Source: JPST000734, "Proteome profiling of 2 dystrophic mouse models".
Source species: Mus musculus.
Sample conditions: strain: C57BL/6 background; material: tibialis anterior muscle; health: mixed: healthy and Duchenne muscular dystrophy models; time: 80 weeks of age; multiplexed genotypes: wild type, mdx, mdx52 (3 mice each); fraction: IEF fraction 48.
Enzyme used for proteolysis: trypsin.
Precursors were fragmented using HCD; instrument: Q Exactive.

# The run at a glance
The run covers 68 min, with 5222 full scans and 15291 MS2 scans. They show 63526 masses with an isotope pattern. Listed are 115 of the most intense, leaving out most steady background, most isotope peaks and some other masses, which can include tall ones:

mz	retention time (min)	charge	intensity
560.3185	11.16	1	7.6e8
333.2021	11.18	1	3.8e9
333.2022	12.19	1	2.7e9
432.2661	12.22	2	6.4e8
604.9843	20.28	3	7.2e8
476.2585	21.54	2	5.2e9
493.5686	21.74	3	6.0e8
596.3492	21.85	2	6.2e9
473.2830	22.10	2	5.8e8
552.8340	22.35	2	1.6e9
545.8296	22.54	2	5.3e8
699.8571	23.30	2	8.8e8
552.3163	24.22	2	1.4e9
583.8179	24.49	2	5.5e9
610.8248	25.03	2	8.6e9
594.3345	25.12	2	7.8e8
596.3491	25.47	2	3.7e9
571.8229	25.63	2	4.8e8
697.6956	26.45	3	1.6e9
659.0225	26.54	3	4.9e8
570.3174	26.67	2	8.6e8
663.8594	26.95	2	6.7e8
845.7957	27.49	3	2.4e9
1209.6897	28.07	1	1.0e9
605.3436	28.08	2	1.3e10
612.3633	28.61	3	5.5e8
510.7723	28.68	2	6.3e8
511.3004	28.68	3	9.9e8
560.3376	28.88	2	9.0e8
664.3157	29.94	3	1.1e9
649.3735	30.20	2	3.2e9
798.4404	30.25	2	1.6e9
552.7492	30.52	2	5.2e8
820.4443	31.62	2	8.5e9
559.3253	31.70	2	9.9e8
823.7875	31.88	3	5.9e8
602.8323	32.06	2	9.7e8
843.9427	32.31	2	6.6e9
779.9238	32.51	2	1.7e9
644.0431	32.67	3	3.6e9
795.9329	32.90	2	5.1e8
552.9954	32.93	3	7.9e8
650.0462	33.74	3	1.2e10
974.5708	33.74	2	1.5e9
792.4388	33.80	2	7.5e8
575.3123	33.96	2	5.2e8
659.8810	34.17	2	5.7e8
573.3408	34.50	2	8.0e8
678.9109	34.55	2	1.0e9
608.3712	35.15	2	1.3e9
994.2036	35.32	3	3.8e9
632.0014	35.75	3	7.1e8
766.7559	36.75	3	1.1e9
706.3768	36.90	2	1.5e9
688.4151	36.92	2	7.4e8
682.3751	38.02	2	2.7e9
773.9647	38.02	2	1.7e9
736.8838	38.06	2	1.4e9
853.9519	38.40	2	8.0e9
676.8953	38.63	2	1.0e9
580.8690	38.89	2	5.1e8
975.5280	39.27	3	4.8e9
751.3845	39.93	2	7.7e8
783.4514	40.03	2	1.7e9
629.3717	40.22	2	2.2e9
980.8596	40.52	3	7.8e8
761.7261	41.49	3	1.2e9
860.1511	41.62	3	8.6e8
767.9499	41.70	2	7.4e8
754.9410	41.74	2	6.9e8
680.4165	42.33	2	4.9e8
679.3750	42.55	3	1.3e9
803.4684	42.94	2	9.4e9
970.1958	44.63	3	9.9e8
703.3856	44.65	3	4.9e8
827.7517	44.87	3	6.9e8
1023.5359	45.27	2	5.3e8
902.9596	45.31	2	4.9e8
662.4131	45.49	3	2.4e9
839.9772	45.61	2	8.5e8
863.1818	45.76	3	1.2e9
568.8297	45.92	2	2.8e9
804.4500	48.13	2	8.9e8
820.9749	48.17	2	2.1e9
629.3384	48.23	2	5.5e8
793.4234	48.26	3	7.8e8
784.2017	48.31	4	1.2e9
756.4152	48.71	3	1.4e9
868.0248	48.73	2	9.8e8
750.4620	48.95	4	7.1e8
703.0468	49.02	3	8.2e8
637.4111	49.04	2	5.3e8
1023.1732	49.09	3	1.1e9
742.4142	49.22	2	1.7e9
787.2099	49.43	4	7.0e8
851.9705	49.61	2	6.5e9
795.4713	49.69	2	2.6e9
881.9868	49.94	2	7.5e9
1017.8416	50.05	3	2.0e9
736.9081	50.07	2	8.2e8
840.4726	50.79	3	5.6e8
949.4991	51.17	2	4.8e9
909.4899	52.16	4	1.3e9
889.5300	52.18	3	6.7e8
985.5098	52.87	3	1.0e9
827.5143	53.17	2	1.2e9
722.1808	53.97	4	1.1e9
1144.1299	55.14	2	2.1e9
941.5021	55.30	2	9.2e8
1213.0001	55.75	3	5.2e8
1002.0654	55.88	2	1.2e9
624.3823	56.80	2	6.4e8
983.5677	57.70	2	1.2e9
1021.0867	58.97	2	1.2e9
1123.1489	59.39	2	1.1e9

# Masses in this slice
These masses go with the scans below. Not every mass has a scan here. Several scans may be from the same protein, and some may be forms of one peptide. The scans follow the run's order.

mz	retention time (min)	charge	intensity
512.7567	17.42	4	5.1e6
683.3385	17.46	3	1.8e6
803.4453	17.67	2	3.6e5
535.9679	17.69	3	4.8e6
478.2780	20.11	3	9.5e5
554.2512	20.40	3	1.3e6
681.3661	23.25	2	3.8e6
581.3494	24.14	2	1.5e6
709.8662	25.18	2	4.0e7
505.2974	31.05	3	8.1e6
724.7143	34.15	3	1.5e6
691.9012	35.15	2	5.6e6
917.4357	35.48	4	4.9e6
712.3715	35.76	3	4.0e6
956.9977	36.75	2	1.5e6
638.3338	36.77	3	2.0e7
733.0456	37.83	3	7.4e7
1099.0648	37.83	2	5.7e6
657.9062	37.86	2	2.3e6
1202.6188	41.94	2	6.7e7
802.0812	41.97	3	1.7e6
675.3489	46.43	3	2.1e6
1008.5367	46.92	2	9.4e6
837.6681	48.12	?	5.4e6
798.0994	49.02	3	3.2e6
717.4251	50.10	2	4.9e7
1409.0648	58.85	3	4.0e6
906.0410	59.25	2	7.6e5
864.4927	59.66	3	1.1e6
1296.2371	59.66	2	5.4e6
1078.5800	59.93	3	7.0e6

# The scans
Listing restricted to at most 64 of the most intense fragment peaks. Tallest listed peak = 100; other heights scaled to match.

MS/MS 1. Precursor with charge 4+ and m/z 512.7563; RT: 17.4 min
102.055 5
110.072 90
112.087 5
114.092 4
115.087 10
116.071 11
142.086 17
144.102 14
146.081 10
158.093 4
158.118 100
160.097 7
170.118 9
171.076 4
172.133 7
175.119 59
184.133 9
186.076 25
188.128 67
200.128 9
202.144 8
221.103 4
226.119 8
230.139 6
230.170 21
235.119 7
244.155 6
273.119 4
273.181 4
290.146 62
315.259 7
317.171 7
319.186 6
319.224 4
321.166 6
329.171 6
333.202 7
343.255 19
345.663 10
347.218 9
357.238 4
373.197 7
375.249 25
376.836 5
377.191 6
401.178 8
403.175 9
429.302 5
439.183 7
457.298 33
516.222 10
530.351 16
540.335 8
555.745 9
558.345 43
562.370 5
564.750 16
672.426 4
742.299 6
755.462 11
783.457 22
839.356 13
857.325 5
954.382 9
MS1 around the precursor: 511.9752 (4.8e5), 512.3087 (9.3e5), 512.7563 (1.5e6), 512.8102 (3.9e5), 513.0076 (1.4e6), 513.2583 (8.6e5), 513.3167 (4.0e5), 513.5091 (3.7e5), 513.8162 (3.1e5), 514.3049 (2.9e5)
Ion assignments:
imm. E	102.055
imm. H	110.072
imm. R-NH3	112.087
y1-NH3	158.093
y1	175.119
internal PQ	226.119
tag ion	230.170
internal HP	235.119
y2-NH3	273.119
y2	290.146
a1	315.259
b1	343.255
y5++	345.663
y9+++	376.836
internal EDR	401.178
y6++	403.175
a2	429.302
internal PPED	439.183
b2	457.298
y8++	516.222
a3	530.351
b3-H2O	540.335
y9-H2O++	555.745
b3	558.345
y9++	564.750
internal PEDRED	742.299
a5	755.462
b5	783.457
Candidate peptides:
#1 [+229.1629]-LNTPQHPPEDREDDR (confidence 99%)
Source protein: Junctophilin-1 (Jph1, Q9ET80)

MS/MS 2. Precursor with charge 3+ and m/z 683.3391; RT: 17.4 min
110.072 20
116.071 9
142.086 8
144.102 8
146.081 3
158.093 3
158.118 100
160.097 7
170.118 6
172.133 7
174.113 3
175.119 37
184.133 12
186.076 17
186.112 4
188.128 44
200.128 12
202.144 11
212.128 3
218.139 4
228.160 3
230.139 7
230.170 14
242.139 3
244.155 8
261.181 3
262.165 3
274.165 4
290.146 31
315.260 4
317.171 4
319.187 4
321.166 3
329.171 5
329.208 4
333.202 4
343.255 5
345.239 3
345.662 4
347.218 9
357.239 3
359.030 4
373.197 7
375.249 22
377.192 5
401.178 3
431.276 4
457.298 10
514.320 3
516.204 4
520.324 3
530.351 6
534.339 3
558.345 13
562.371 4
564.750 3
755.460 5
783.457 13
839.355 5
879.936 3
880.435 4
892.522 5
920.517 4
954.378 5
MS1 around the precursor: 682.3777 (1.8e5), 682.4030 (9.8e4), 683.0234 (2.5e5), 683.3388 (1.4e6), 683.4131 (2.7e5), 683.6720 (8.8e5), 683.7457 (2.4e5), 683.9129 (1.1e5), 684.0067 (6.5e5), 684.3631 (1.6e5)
Same neutral mass as scan 1, at another charge and at about the same time. The peaks in common include scan 1's b1, b2, b3, b5, y1, y2, y5++ and y9++.
Ion assignments:
imm. H	110.072
y1-NH3	158.093
y1	175.119
tag ion	230.170
y2	290.146
a1	315.260
b1	343.255
y5++	345.662
internal EDR	401.178
b2	457.298
y4-H2O	516.204
a3	530.351
b3	558.345
y9++	564.750
a5	755.460
b5	783.457
b13++	879.936
b13++ iso1	880.435
a6	892.522
b6	920.517
Candidate peptides:
#1 [+229.1629]-LNTPQHPPEDREDDR (confidence 99%)
Source protein: Junctophilin-1 (Jph1, Q9ET80)

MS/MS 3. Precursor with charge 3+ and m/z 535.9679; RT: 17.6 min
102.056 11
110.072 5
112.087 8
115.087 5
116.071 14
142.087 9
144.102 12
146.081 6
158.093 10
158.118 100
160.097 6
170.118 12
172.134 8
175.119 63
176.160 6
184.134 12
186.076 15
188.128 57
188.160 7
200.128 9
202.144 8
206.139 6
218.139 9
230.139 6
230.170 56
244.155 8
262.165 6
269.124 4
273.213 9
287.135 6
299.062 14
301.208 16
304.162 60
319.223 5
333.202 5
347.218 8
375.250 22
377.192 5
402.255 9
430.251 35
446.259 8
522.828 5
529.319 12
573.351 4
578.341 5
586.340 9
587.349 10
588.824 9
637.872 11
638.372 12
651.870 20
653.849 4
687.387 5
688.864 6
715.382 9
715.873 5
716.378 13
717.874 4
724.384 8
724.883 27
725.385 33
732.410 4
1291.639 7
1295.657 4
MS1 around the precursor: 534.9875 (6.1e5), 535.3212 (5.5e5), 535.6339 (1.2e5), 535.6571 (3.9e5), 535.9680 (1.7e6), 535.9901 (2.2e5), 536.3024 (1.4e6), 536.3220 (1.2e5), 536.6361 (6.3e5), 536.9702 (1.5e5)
Ion assignments:
imm. E	102.056
imm. R-NH3	112.087
y1-NH3	158.093
y1	175.119
tag ion	230.170
a1	273.213
y2-NH3	287.135
b1	301.208
y2	304.162
a2	402.255
b2	430.251
y5++	446.259
b3	529.319
b7-H2O++	578.341
b4	586.340
b7++	587.349
y8++	588.824
b8++	651.870
a5	687.387
b5	715.382
Candidate peptides:
#1 [+229.1629]-AEVGEK[+229.1629]TEER (confidence 99%)
Source protein: Lamina-associated polypeptide 2, isoforms beta/delta/epsilon/gamma (Tmpo, Q61029)

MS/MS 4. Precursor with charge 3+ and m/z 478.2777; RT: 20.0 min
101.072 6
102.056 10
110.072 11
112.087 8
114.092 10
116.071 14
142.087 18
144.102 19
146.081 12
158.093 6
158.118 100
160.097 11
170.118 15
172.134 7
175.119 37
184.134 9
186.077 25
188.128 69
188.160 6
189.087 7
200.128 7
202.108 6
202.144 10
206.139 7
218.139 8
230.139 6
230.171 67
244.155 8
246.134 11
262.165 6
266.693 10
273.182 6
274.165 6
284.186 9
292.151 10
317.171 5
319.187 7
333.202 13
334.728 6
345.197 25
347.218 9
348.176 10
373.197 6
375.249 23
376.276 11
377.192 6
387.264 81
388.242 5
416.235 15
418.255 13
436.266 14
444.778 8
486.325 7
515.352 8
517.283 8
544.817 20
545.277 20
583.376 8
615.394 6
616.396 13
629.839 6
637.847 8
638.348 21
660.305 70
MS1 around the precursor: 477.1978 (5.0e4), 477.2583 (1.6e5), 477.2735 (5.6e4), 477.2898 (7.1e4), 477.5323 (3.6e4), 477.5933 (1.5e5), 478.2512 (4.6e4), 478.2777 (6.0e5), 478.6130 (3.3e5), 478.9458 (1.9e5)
Ion assignments:
imm. Q	101.072
imm. E	102.056
imm. R-NH3	112.087
y1-NH3	158.093
y1	175.119
tag ion	230.171
y2++	266.693
b1	345.197
y4++	387.264
a2	388.242
b2	416.235
y5-NH3++	436.266
y5++	444.778
y2-NH3	515.352
a3	517.283
y7++	544.817
b3	545.277
b4	660.305
Candidate peptides:
#1 [+229.1629]-DAEDLQK[+229.1629]R (confidence 99%)
Source protein: Apolipoprotein E (Apoe, P08226)

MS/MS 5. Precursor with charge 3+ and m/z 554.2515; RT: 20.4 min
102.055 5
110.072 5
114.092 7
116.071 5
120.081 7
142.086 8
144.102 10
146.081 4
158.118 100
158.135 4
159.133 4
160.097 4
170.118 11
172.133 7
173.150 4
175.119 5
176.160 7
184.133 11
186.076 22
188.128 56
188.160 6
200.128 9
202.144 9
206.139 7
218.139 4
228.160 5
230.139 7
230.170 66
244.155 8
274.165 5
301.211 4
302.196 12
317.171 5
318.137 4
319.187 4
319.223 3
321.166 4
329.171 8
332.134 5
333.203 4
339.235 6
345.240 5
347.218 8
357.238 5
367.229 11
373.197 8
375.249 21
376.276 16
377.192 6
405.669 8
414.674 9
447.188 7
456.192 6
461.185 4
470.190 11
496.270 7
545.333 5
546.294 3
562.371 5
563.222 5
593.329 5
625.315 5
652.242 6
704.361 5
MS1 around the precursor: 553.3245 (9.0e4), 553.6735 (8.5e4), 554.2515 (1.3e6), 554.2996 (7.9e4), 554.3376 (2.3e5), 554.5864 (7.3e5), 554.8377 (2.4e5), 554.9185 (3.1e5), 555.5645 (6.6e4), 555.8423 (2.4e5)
Ion assignments:
imm. E	102.055
imm. H	110.072
imm. F	120.081
tag ion	230.170
b3++	332.134
a1	339.235
b1	367.229
y1	376.276
b4++	405.669
b5-H2O++	461.185
b5++	470.190
b2	496.270
b7++	563.222
y3	593.329
y4-H2O	704.361
Candidate peptides:
#1 [+229.1629]-HEEFEEGC[+57.0215]K[+229.1629] with a calcium ion in place of two protons (+37.947 Da) (unlocalised) (confidence 40%)
Source protein: Glyoxalase domain-containing protein 4 (Glod4, Q9CPV4), if the peptide is right

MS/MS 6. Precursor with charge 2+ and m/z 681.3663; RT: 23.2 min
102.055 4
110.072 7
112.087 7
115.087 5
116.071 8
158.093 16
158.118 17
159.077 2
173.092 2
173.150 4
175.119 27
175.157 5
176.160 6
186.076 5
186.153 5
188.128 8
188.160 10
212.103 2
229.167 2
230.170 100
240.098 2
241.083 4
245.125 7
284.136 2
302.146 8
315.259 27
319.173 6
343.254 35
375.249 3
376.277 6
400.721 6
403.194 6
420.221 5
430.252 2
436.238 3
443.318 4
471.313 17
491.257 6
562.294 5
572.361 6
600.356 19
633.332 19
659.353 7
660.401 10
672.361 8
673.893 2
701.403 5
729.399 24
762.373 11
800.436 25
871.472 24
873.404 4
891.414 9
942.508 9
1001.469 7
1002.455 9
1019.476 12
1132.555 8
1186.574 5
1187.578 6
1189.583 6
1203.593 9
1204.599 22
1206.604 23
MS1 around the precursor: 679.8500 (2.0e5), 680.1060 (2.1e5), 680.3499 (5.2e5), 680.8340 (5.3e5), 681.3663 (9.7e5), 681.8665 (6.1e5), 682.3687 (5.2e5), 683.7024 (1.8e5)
Ion assignments:
imm. E	102.055
imm. R-NH3	112.087
y1-NH3	158.093
internal TG	159.077
internal AT	173.092
y1	175.119
tag ion	230.170
y2-NH3	245.125
y3-NH3	302.146
a1	315.259
y3	319.173
b1	343.254
y4-NH3	403.194
y4	420.221
a2	443.318
b2	471.313
y5	491.257
y6	562.294
a3	572.361
b3	600.356
y7	633.332
prec-H2O++	672.361
a4	701.403
b4	729.399
y8	762.373
b5	800.436
b6	871.472
y9-H2O	873.404
y9	891.414
b7	942.508
y10-H2O	1001.469
y10-NH3	1002.455
y10	1019.476
Candidate peptides:
#1 [+229.1629]-LQQ[+0.9840]EAAATGSR (confidence 99%)
Source protein: Adenylosuccinate synthetase isozyme 1 (Adss1, P28650)

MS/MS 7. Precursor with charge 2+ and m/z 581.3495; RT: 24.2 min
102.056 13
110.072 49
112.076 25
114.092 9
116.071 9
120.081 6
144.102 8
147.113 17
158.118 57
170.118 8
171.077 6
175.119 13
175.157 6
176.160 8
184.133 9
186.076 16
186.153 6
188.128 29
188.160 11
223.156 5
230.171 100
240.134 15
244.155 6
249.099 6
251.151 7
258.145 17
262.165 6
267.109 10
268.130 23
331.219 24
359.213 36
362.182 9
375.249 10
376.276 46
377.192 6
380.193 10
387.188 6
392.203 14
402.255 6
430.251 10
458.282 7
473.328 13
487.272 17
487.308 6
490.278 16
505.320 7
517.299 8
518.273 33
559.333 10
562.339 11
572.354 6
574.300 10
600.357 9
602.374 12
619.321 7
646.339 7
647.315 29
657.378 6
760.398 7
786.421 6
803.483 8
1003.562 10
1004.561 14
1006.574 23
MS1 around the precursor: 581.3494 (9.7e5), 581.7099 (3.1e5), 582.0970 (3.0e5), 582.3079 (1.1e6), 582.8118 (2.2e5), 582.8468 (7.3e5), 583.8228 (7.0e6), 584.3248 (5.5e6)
Ion assignments:
imm. E	102.056
tag ion	230.171
a1	331.219
b1	359.213
y1	376.276
a2	402.255
b2	430.251
y2-H2O	487.308
y2	505.320
y3	562.339
b4	600.357
b5	657.378
b6	786.421
y6	803.483
Candidate peptides:
#1 [+229.1629]-EAIGGEK[+229.1629] (confidence 45%)
#2 [+229.1629]-EAIGEGK[+229.1629] (confidence 30%)
The peaks leave doubt about the order of one residue pair.

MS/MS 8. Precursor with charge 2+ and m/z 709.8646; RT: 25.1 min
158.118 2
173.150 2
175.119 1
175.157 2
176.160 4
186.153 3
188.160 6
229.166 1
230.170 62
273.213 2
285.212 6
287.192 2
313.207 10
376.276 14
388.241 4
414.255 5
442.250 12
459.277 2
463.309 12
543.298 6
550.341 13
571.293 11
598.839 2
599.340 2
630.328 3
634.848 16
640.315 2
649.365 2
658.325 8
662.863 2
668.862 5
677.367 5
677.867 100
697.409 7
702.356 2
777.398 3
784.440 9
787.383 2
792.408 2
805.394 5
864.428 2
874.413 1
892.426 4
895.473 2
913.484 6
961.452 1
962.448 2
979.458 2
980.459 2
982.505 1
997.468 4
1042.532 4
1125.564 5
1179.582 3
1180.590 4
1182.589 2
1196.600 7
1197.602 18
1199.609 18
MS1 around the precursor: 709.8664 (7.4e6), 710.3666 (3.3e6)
Ion assignments:
tag ion	230.170
y1	376.276
b2-CH4SO	442.250
y2	463.309
y3	550.341
b3-CH4SO	571.293
b4-CH4SO	658.325
prec-CH4SO++	677.867
y4	697.409
y5	784.440
b5-CH4SO	805.394
b6-CH4SO	892.426
y6-H2O	895.473
y6	913.484
b7-CH4SO	979.458
b7-CH4SO iso1	980.459
y7	1042.532
Candidate peptides:
#1 [+229.1629]-M[+15.9949]EESFSSK[+229.1629] (confidence 90%)
Source protein: Lamina-associated polypeptide 2, isoforms beta/delta/epsilon/gamma (Tmpo, Q61029)

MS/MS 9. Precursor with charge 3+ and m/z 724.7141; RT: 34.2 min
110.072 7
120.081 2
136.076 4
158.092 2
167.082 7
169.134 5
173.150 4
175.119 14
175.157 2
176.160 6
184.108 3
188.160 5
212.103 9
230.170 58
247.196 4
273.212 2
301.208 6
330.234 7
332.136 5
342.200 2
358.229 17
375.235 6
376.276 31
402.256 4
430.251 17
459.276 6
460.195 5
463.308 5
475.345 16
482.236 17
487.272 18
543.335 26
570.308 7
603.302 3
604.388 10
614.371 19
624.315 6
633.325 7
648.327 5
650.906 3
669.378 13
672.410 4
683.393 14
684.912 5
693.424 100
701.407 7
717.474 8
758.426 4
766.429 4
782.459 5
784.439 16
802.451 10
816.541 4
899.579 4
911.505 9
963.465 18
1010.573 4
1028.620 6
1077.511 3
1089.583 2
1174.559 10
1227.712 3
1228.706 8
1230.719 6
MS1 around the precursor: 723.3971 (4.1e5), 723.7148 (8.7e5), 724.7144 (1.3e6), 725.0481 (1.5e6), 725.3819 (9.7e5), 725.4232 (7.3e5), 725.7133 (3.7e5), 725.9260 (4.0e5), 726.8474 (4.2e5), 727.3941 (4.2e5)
Ion assignments:
imm. H	110.072
y1-NH3	158.092
y1	175.119
tag ion	230.170
a1	273.212
b1	301.208
internal PD[-18.0106]H	332.136
y3	375.235
a2	402.256
b2	430.251
internal PD[-18.0106]HQ	460.195
y8++	482.236
b3	543.335
b4	614.371
b5-H2O	683.393
b5	701.407
b6-H2O	784.439
b6	802.451
y8	963.465
y9	1077.511
y10	1174.559
Candidate peptides:
#1 [+229.1629]-AELASTPVPNPD[-18.0106]HQESLR (confidence 70%)
#2 [+229.1629]-AELASTPVPNPDHQE[-18.0106]SLR (confidence 10%)
Localization is not certain.
Source protein: Synaptopodin 2-like protein (Synpo2l, Q8BWB1)

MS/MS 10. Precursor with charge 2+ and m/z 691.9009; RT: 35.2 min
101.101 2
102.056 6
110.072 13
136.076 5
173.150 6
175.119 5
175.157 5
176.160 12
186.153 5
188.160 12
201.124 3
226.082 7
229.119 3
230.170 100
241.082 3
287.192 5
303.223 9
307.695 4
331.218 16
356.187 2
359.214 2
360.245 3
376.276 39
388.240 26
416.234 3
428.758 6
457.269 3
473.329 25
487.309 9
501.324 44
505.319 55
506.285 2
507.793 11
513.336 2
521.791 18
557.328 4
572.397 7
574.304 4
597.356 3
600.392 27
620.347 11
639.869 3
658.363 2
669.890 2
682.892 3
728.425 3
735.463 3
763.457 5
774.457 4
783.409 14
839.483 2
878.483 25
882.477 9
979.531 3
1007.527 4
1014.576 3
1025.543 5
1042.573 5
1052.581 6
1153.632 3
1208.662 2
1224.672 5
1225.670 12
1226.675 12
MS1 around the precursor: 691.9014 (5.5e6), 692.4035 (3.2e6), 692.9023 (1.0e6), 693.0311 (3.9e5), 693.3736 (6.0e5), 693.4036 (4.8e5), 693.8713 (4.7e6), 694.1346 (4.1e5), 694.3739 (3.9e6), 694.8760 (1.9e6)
Ion assignments:
imm. E	102.056
imm. Y	136.076
tag ion	230.170
a1	303.223
b1	331.218
a2	360.245
y1	376.276
b2	388.240
a3	473.329
y2-H2O	487.309
b3	501.324
y2	505.319
a4	572.397
b4	600.392
y3	620.347
prec-H2O++	682.892
a5	735.463
b5	763.457
y4	783.409
b6	878.483
y5	882.477
a7	979.531
b7	1007.527
y7	1052.581
Candidate peptides:
#1 [+229.1629]-TGLVYDEK[+229.1629] (confidence 99%)
Source protein: Protein deacetylase HDAC6 (Hdac6, Q9Z2V5)

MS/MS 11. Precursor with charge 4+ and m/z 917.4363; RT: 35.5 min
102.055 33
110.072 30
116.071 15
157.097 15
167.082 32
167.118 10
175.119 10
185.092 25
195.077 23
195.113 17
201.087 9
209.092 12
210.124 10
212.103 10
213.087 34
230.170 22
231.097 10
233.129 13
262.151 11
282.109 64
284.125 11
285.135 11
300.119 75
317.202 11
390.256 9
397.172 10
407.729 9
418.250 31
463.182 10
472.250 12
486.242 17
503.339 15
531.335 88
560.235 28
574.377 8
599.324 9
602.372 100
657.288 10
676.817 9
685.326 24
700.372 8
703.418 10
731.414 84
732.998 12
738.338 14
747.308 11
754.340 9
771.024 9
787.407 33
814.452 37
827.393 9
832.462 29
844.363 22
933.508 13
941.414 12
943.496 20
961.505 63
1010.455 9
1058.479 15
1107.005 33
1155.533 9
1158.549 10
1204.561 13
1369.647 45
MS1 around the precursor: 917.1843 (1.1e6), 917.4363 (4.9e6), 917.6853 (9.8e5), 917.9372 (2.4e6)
Ion assignments:
imm. E	102.055
imm. H	110.072
internal PS-CO	157.097
internal PS-H2O	167.082
internal PP-CO	167.118
y1	175.119
internal PS	185.092
internal PP	195.113
internal AE	201.087
internal PN	212.103
internal DP	213.087
tag ion	230.170
internal ET	231.097
y2	262.151
internal PSD-H2O	282.109
internal FH	285.135
internal PSD	300.119
b1	317.202
a2	390.256
internal PSDP	397.172
b2	418.250
internal PYSD	463.182
y4	486.242
a3	503.339
b3	531.335
internal PPYSD	560.235
a4	574.377
y5	599.324
b4	602.372
internal PPPYSD	657.288
y12-NH3++	676.817
y12++	685.326
y6	700.372
a5	703.418
b5	731.414
y19+++	738.338
internal PYSDFH	747.308
y7	787.407
b6-H2O	814.452
y14++	827.393
b6	832.462
a7	933.508
b7-H2O	943.496
b7	961.505
y18++	1058.479
y19++	1107.005
y20++	1155.533
y10	1158.549
y12	1369.647
Candidate peptides:
#1 [+229.1629]-STLAETEPSDPPPPYSDFHPNNQESTLSHSR (confidence 99%)
Source protein: BRISC complex subunit Abraxas 2 (Abraxas2, Q3TCJ1)

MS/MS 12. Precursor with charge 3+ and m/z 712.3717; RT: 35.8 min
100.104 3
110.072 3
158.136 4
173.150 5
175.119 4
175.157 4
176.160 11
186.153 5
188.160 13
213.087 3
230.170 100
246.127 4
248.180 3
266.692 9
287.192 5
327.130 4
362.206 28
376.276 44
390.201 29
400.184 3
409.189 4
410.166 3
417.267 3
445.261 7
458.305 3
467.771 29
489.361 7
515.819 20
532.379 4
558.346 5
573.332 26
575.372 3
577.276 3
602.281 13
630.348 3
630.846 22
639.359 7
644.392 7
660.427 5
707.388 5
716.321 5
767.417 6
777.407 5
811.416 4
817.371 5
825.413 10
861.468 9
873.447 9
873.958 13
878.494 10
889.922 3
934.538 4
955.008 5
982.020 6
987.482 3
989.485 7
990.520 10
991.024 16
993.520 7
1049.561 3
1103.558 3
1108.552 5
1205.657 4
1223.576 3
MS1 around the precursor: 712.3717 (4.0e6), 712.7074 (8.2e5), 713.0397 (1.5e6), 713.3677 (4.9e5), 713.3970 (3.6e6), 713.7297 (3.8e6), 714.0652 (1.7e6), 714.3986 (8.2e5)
Ion assignments:
tag ion	230.170
y2++	266.692
internal PDN	327.130
a1	362.206
y1	376.276
b1	390.201
y5++	467.771
y2	532.379
b3	602.281
y3-NH3	644.392
b4	716.321
y11++	767.417
b5	817.371
y5	934.538
b7	987.482
y6	1049.561
y8	1205.657
Candidate peptides:
#1 [+229.1629]-C[+57.0215]PDNTLGVDC[+57.0215]IERK[+229.1629] (confidence 99%)
Source protein: Nidogen-1 (Nid1, P10493)

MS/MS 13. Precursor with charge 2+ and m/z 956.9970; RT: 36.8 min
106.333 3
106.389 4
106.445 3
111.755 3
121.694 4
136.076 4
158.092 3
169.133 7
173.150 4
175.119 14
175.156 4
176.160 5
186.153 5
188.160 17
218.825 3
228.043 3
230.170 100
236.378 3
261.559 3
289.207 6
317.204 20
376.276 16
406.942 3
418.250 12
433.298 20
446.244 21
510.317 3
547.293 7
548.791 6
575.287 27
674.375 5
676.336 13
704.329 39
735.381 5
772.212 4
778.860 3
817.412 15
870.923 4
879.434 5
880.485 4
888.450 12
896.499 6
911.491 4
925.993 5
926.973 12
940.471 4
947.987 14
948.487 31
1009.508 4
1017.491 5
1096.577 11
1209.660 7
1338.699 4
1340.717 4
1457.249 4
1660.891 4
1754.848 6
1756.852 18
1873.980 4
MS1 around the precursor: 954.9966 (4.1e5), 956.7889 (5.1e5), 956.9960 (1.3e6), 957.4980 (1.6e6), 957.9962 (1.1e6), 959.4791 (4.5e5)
Ion assignments:
y1-NH3	158.092
y1	175.119
tag ion	230.170
a1	289.207
b1	317.204
a2	418.250
b2	446.244
a3	547.293
b3	575.287
a4	676.336
b4	704.329
prec-H2O++	947.987
prec-NH3++	948.487
y8	1209.660
y9	1338.699
Candidate peptides:
#1 [+229.1629]-SEEEAK[+229.1629]FPTM[+15.9949]NR (confidence 90%)
Source protein: Protein kinase C delta type (Prkcd, P28867)

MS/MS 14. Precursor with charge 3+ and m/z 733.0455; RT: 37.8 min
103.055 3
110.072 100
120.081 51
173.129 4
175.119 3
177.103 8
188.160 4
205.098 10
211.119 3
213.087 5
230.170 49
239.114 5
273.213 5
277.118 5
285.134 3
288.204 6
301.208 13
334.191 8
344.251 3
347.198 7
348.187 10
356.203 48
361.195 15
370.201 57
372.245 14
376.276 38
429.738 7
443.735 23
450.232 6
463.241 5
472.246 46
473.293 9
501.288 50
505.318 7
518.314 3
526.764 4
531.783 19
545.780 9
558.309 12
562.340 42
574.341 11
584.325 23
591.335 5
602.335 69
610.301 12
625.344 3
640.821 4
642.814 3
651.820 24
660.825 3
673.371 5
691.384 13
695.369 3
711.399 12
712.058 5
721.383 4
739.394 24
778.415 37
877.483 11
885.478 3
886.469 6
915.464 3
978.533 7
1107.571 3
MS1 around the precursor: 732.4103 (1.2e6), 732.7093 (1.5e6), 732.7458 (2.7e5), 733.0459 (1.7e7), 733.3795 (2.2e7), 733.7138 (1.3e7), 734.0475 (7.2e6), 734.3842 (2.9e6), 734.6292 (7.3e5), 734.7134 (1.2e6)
Ion assignments:
imm. H	110.072
imm. F	120.081
internal FG-CO	177.103
internal FG	205.098
internal TH-CO	211.119
tag ion	230.170
internal TH	239.114
a1	273.213
internal FE	277.118
internal HF	285.134
b1	301.208
a2	344.251
b5-H2O++	361.195
b5++	370.201
b2	372.245
y1	376.276
b6++	443.735
b7-H2O++	463.241
b7++	472.246
a3	473.293
b3	501.288
y2	505.318
b8++	545.780
y3	562.340
a4	574.341
b4-H2O	584.325
b4	602.335
b9++	610.301
b10-H2O++	651.820
b10++	660.825
y4-H2O	673.371
y4	691.384
a5	711.399
b5-H2O	721.383
b5	739.394
y5	778.415
y6	877.483
b6	886.469
y7	978.533
y8	1107.571
Candidate peptides:
#1 [+229.1629]-AAETHFGFETVSEGEK[+229.1629] (confidence 99%)
Source protein: 2-methoxy-6-polyprenyl-1,4-benzoquinol methylase, mitochondrial (Coq5, Q9CXI0)

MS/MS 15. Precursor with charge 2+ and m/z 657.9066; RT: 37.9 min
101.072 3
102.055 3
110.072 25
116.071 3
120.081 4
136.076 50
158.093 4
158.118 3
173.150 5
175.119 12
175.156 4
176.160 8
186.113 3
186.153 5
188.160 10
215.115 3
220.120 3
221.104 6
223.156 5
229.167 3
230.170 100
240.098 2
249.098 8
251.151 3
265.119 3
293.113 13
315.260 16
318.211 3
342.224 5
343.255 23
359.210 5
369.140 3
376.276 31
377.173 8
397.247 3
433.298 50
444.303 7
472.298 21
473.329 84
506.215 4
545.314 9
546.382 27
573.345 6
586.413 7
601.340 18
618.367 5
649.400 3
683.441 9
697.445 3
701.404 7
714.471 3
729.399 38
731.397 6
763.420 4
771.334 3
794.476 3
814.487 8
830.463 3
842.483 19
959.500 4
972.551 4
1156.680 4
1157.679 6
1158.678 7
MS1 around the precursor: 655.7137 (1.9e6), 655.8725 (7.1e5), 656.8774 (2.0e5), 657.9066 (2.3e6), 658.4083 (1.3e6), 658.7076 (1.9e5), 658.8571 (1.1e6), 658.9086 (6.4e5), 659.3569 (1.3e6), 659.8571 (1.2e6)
Ion assignments:
imm. Q	101.072
imm. E	102.055
tag ion	230.170
a1	315.260
b1	343.255
y1	376.276
a2	444.303
b2	472.298
y2	473.329
a3	573.345
y3	586.413
b3	601.340
y4-NH3	697.445
a4	701.404
y4	714.471
b4	729.399
a5	814.487
b5	842.483
y6	972.551
Candidate peptides:
#1 [+229.1629]-LEEQLPK[+229.1629] (confidence 99%)
Source protein: Maestro heat-like repeat-containing protein family member 1 (Mroh1, E0CZ22)

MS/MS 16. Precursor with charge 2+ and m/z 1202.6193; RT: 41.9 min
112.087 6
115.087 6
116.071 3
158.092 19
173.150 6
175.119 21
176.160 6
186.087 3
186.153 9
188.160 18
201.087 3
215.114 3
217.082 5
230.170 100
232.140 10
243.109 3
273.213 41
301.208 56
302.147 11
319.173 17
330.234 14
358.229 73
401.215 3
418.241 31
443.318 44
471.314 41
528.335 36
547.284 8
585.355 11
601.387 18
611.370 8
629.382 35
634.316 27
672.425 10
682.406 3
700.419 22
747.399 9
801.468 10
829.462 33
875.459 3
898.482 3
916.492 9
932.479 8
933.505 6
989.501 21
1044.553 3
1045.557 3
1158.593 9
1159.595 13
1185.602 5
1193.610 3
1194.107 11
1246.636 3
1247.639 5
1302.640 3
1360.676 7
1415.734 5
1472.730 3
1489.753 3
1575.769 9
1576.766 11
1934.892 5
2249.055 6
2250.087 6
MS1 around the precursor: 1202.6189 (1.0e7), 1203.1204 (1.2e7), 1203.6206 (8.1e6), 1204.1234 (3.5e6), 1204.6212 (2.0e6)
Ion assignments:
imm. R-NH3	112.087
y1-NH3	158.092
y1	175.119
internal GQ	186.087
internal AE	201.087
y2-NH3	215.114
internal ES	217.082
tag ion	230.170
y2	232.140
internal QN	243.109
a1	273.213
b1	301.208
y3-NH3	302.147
y3	319.173
a2	330.234
b2	358.229
y4-NH3	401.215
y4	418.241
a3	443.318
b3	471.314
b4	528.335
y5	547.284
a5	601.387
b5-H2O	611.370
b5	629.382
y6	634.316
a6	672.425
b6-H2O	682.406
b6	700.419
y7	747.399
a7	801.468
b7	829.462
y8	875.459
b8-H2O	898.482
b8	916.492
y9	932.479
y10	989.501
b9	1044.553
b9 iso1	1045.557
b10	1158.593
prec-H2O++	1193.610
prec-NH3++	1194.107
y13	1246.636
b12	1302.640
y14	1360.676
b13	1415.734
y16	1575.769
y16 iso1	1576.766
Candidate peptides:
#1 [+229.1629]-AGLGTAESQNSGLGGQLSEVSGR (confidence 99%)
Source protein: Synaptopodin 2-like protein (Synpo2l, Q8BWB1)

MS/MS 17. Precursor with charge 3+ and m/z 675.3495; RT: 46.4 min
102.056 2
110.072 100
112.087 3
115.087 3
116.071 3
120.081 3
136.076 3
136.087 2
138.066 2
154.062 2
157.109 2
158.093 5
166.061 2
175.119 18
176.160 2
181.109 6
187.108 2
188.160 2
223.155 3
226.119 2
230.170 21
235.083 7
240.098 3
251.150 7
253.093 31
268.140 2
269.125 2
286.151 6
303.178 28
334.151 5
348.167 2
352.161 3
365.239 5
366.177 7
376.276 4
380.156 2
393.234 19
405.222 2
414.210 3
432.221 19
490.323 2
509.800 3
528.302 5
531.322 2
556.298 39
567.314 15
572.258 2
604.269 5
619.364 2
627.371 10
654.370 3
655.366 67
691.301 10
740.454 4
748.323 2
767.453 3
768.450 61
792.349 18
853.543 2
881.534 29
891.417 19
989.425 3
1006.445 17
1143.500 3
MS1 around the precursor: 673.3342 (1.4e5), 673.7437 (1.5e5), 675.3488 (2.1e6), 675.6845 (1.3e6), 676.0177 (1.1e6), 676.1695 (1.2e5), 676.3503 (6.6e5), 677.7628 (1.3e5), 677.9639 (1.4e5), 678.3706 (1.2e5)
Ion assignments:
imm. E	102.056
imm. H	110.072
imm. R-NH3	112.087
imm. Y	136.076
y1-H2O	157.109
y1-NH3	158.093
y1	175.119
internal LH-CO	223.155
tag ion	230.170
internal LH	251.150
internal HD	253.093
y2-NH3	286.151
y2	303.178
internal HDV	352.161
a1	365.239
internal LHD	366.177
b1	393.234
y3-H2O	414.210
y3	432.221
b6++	509.800
a2	528.302
b2	556.298
b7++	567.314
y10++	572.258
y5	604.269
a3	627.371
b3	655.366
y6	691.301
a4	740.454
b4	768.450
y7	792.349
a5	853.543
b5	881.534
y8	891.417
y9-NH3	989.425
y9	1006.445
y10	1143.500
Candidate peptides:
#1 [+229.1629]-YYVLLHDVTSGDEQR (confidence 99%)
Source protein: Trafficking protein particle complex 8 (Trappc8, A0A286YCX6)

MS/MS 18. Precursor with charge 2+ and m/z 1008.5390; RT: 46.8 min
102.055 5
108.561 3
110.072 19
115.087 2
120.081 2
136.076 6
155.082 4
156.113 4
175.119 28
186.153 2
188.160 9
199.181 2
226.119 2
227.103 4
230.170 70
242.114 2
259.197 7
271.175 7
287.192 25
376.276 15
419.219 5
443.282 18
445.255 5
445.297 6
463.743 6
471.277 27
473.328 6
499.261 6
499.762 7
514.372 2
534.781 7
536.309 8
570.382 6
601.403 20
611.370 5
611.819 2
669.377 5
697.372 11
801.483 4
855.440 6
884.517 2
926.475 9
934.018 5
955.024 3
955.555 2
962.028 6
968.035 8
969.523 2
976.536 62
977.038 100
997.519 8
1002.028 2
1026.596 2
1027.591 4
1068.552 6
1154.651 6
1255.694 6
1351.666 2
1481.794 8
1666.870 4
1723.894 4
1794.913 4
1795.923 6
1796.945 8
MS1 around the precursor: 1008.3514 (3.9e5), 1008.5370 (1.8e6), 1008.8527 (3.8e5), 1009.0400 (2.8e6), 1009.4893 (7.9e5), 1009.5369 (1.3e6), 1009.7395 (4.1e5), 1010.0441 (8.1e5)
Ion assignments:
imm. E	102.055
y1	175.119
tag ion	230.170
a1	259.197
y2-NH3	271.175
b1	287.192
a3	443.282
b3	471.277
y4	514.372
y5	601.403
a5	669.377
b5	697.372
y7	801.483
b7	855.440
y8-CH4SO	884.517
b8	926.475
y9-CH4SO	955.555
a9	969.523
prec-CH4SO++	976.536
prec-CH4SO++ iso1	977.038
b9	997.519
y10-CH4SO	1026.596
b10	1068.552
y12-CH4SO	1154.651
y13-CH4SO	1255.694
b13-CH4SO	1351.666
y15-CH4SO	1481.794
Candidate peptides:
#1 [+229.1629]-GPSPETGAAAM[+15.9949]AESIIIR (confidence 99%)
Source protein: Nuclear protein localization protein 4 homolog (Nploc4, A0A991EQV5)

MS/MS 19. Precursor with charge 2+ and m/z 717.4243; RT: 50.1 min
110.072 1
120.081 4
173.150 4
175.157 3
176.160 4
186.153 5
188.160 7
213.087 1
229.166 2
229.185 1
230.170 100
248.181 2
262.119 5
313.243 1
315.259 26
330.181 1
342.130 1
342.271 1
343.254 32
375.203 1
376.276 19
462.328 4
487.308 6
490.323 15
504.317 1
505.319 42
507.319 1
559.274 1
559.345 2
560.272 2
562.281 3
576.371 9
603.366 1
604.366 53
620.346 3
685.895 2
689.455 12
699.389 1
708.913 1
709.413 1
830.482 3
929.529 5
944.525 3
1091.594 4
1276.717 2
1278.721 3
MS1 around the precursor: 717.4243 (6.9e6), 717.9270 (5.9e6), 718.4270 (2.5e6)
Ion assignments:
imm. F	120.081
internal PD	213.087
tag ion	230.170
internal FN	262.119
a1	315.259
internal PDE	342.130
b1	343.254
internal FNI	375.203
y1	376.276
a2	462.328
y2-H2O	487.308
b2	490.323
y2	505.319
a3	576.371
b3	604.366
y3	620.346
y4-H2O	699.389
prec-NH3++	708.913
prec-NH3++ iso1	709.413
y5	830.482
b6	929.529
y6	944.525
y7	1091.594
Candidate peptides:
#1 [+229.1629]-IFNIPDEK[+229.1629] (confidence 99%)
Source protein: Ubiquitin carboxyl-terminal hydrolase 15 (Usp15, Q8R5H1)

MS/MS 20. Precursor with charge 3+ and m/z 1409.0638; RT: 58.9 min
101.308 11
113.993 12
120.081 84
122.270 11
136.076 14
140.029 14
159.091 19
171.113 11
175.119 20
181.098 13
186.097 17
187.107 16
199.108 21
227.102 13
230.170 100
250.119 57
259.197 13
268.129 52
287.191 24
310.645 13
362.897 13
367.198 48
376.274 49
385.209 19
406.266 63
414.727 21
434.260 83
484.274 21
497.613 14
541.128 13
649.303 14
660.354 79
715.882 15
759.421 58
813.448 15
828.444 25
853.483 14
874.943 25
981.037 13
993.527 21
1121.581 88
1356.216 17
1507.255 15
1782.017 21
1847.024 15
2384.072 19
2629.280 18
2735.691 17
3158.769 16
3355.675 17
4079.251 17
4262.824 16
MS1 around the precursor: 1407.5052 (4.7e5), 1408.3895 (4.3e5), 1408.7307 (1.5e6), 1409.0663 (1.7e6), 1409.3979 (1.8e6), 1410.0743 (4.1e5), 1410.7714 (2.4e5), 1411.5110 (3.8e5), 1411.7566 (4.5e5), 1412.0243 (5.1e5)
Ion assignments:
imm. F	120.081
imm. Y	136.076
imm. W	159.091
internal VA	171.113
y1	175.119
internal PT-H2O	181.098
internal VS	187.107
internal PT	199.108
internal PE	227.102
tag ion	230.170
a1	259.197
b1	287.191
internal PTSV	385.209
a2	406.266
b2	434.260
internal PTSVV	484.274
b4	660.354
b5	759.421
b6-H2O	828.444
b7	993.527
b8	1121.581
Candidate peptides:
#1 [+229.1629]-GFPEVSFQPTSVVVVTWESVAPYGGPSSSPAEEGK[+229.1629]R selected as M+2 (confidence 60%)
Source protein: Nidogen-1 (Nid1, P10493), if the peptide is right

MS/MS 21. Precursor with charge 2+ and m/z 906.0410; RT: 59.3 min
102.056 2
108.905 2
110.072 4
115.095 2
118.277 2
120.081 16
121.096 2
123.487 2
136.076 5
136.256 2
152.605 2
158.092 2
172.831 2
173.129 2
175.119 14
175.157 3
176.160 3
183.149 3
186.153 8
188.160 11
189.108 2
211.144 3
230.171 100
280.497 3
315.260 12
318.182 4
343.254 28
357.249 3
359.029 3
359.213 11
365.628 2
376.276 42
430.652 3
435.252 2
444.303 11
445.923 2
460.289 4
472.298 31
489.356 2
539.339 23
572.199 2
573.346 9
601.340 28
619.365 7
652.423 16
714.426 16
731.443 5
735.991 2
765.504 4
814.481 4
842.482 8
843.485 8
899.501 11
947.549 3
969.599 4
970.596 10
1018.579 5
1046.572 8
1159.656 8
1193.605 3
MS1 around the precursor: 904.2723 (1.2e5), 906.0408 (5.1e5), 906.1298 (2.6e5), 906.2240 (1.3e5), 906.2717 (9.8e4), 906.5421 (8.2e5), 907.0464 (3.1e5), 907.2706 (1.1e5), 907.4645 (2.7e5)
Ion assignments:
imm. E	102.056
imm. F	120.081
imm. Y	136.076
tag ion	230.171
a1	315.260
internal GFL	318.182
b1	343.254
y1	376.276
a2	444.303
b2	472.298
y2	539.339
a3	573.346
b3	601.340
y3	652.423
b4	714.426
y4	765.504
b5	842.482
b6	899.501
y6	969.599
a7	1018.579
b7	1046.572
b8	1159.656
Candidate peptides:
#1 [+229.1629]-LEELQGFLLYK[+229.1629] (confidence 99%)
Source protein: Leucine-rich repeat-containing protein 2 (Lrrc2, Q8VDB8)

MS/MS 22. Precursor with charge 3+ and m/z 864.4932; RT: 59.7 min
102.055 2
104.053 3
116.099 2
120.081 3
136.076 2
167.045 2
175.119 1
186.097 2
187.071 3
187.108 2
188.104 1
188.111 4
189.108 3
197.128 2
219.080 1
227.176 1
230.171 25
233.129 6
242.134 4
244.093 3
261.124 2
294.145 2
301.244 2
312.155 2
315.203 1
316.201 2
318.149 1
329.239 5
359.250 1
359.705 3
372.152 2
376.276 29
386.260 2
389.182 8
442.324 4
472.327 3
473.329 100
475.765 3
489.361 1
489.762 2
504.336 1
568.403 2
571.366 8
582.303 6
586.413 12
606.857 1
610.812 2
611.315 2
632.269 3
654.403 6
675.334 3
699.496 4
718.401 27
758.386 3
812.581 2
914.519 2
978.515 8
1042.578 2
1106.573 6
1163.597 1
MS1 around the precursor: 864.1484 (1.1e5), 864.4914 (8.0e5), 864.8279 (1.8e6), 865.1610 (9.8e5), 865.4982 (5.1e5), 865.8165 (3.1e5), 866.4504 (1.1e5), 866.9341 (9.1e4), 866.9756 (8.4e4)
Ion assignments:
imm. E	102.055
imm. M	104.053
imm. Y	136.076
internal GE	187.071
internal SM	219.080
internal IL	227.176
tag ion	230.171
internal PY-CO	233.129
internal GGE	244.093
internal PY	261.124
a1	301.244
internal SMV	318.149
b1	329.239
y1-NH3	359.250
internal QGGE	372.152
y1	376.276
internal PYQ	389.182
b2	442.324
y2	473.329
y3-H2O	568.403
b3	571.366
y3	586.413
internal PYQGGE	632.269
b4-CH4SO	654.403
y4	699.496
b4	718.401
y5	812.581
b6-CH4SO	914.519
b6	978.515
b7-CH4SO	1042.578
b7	1106.573
b8	1163.597
Candidate peptides:
#1 [+229.1629]-VLEM[+15.9949]PYQGGELSMVILLPK[+229.1629] (confidence 99%)
Source protein: Leukocyte elastase inhibitor A (Serpinb1a, Q9D154)

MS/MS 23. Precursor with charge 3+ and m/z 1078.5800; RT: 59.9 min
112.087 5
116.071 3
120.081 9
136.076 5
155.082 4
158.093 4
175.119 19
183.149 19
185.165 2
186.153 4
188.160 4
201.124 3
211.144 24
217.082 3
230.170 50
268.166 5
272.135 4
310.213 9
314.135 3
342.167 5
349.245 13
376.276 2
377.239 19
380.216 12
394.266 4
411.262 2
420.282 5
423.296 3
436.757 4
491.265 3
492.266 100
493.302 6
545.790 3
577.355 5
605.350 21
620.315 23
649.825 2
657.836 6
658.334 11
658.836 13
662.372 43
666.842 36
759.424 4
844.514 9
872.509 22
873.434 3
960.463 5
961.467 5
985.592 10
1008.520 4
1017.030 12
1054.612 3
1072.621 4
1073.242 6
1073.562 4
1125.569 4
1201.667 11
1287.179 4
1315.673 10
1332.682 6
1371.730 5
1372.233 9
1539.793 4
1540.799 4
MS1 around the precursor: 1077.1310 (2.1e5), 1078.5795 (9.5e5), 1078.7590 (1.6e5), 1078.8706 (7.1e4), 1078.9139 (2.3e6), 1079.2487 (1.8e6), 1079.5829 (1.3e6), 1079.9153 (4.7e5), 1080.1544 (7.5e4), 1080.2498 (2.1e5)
Ion assignments:
imm. R-NH3	112.087
imm. F	120.081
imm. Y	136.076
internal GP	155.082
y1-NH3	158.093
y1	175.119
internal PL-CO	183.149
internal LS	201.124
internal PL	211.144
internal SE	217.082
tag ion	230.170
internal LGP	268.166
y2-NH3	272.135
internal PLV	310.213
internal SEP	314.135
a1	349.245
b1	377.239
internal PLLS	411.262
internal PLVL	423.296
b2	492.266
y9++	545.790
a3	577.355
b3	605.350
y5	620.315
y11-H2O++	657.836
y11-NH3++	658.334
y11-NH3++ iso1	658.836
b4	662.372
y11++	666.842
b5	759.424
a6	844.514
b6	872.509
y7-NH3	873.434
y8-NH3	960.463
y8-NH3 iso1	961.467
b7	985.592
y17-NH3++	1008.520
y17++	1017.030
b8-H2O	1054.612
b8	1072.621
b9	1201.667
y11	1332.682
y24++	1371.730
y24++ iso1	1372.233
Candidate peptides:
#1 [+229.1629]-FDLGPLLSEPLVLYN[+0.9840]QNLSNRPSFNR (confidence 95%)
Source protein: Myozenin-1 (Myoz1, Q9JK37)

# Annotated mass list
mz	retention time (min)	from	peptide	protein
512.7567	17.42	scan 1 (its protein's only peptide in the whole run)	[+229.1629]-LNTPQHPPEDREDDR	Jph1 (rests on one peptide)
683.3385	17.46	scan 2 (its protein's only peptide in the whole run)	[+229.1629]-LNTPQHPPEDREDDR	Jph1 (rests on one peptide)
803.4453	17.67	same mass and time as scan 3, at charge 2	[+229.1629]-AEVGEK[+229.1629]TEER	Tmpo
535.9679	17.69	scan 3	[+229.1629]-AEVGEK[+229.1629]TEER	Tmpo
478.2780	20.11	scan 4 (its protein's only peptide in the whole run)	[+229.1629]-DAEDLQK[+229.1629]R	Apoe (rests on one peptide)
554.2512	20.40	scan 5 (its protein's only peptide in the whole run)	[+229.1629]-HEEFEEGC[+57.0215]K[+229.1629] plus a calcium ion in place of two protons (+37.947 Da), site not determined (only a guess)	Glod4, if the peptide is right (rests on one peptide)
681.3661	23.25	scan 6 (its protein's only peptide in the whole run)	[+229.1629]-LQQ[+0.9840]EAAATGSR	Adss1 (rests on one peptide)
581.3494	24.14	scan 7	[+229.1629]-EAIGGEK[+229.1629] (only a guess)	-
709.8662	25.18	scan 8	[+229.1629]-M[+15.9949]EESFSSK[+229.1629]	Tmpo
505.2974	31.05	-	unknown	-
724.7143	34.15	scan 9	[+229.1629]-AELASTPVPNPD[-18.0106]HQESLR (site uncertain)	Synpo2l
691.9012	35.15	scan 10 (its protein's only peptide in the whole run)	[+229.1629]-TGLVYDEK[+229.1629]	Hdac6 (rests on one peptide)
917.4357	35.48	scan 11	[+229.1629]-STLAETEPSDPPPPYSDFHPNNQESTLSHSR	Abraxas2
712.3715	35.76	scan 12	[+229.1629]-C[+57.0215]PDNTLGVDC[+57.0215]IERK[+229.1629]	Nid1
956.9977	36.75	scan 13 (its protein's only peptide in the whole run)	[+229.1629]-SEEEAK[+229.1629]FPTM[+15.9949]NR	Prkcd (rests on one peptide)
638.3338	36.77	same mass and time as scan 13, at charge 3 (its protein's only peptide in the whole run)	[+229.1629]-SEEEAK[+229.1629]FPTM[+15.9949]NR	Prkcd (rests on one peptide)
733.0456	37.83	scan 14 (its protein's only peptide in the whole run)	[+229.1629]-AAETHFGFETVSEGEK[+229.1629]	Coq5 (rests on one peptide)
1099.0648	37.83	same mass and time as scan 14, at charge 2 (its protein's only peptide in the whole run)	[+229.1629]-AAETHFGFETVSEGEK[+229.1629]	Coq5 (rests on one peptide)
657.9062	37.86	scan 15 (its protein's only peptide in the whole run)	[+229.1629]-LEEQLPK[+229.1629]	Mroh1 (rests on one peptide)
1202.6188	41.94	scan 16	[+229.1629]-AGLGTAESQNSGLGGQLSEVSGR	Synpo2l
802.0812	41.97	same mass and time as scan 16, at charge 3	[+229.1629]-AGLGTAESQNSGLGGQLSEVSGR	Synpo2l
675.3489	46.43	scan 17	[+229.1629]-YYVLLHDVTSGDEQR	Trappc8
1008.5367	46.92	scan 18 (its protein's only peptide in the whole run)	[+229.1629]-GPSPETGAAAM[+15.9949]AESIIIR	Nploc4 (rests on one peptide)
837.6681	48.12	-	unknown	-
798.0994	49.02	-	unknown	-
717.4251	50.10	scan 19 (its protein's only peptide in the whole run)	[+229.1629]-IFNIPDEK[+229.1629]	Usp15 (rests on one peptide)
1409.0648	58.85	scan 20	[+229.1629]-GFPEVSFQPTSVVVVTWESVAPYGGPSSSPAEEGK[+229.1629]R selected as M+2 (uncertain)	Nid1, if the peptide is right
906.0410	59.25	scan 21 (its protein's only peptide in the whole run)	[+229.1629]-LEELQGFLLYK[+229.1629]	Lrrc2 (rests on one peptide)
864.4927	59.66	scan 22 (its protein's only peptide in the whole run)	[+229.1629]-VLEM[+15.9949]PYQGGELSMVILLPK[+229.1629]	Serpinb1a (rests on one peptide)
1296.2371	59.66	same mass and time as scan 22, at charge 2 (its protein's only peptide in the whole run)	[+229.1629]-VLEM[+15.9949]PYQGGELSMVILLPK[+229.1629]	Serpinb1a (rests on one peptide)
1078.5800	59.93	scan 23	[+229.1629]-FDLGPLLSEPLVLYN[+0.9840]QNLSNRPSFNR	Myoz1

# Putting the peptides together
- Scans 3 and 8: 2 peptides of Lamina-associated polypeptide 2, isoforms beta/delta/epsilon/gamma (Tmpo, Q61029). These scans cover residues 328-337 and 381-388 of its 452 residues.
- Scans 9 and 16: 2 peptides of Synaptopodin 2-like protein (Synpo2l, Q8BWB1). These scans cover residues 361-383 and 921-938 of its 975 residues.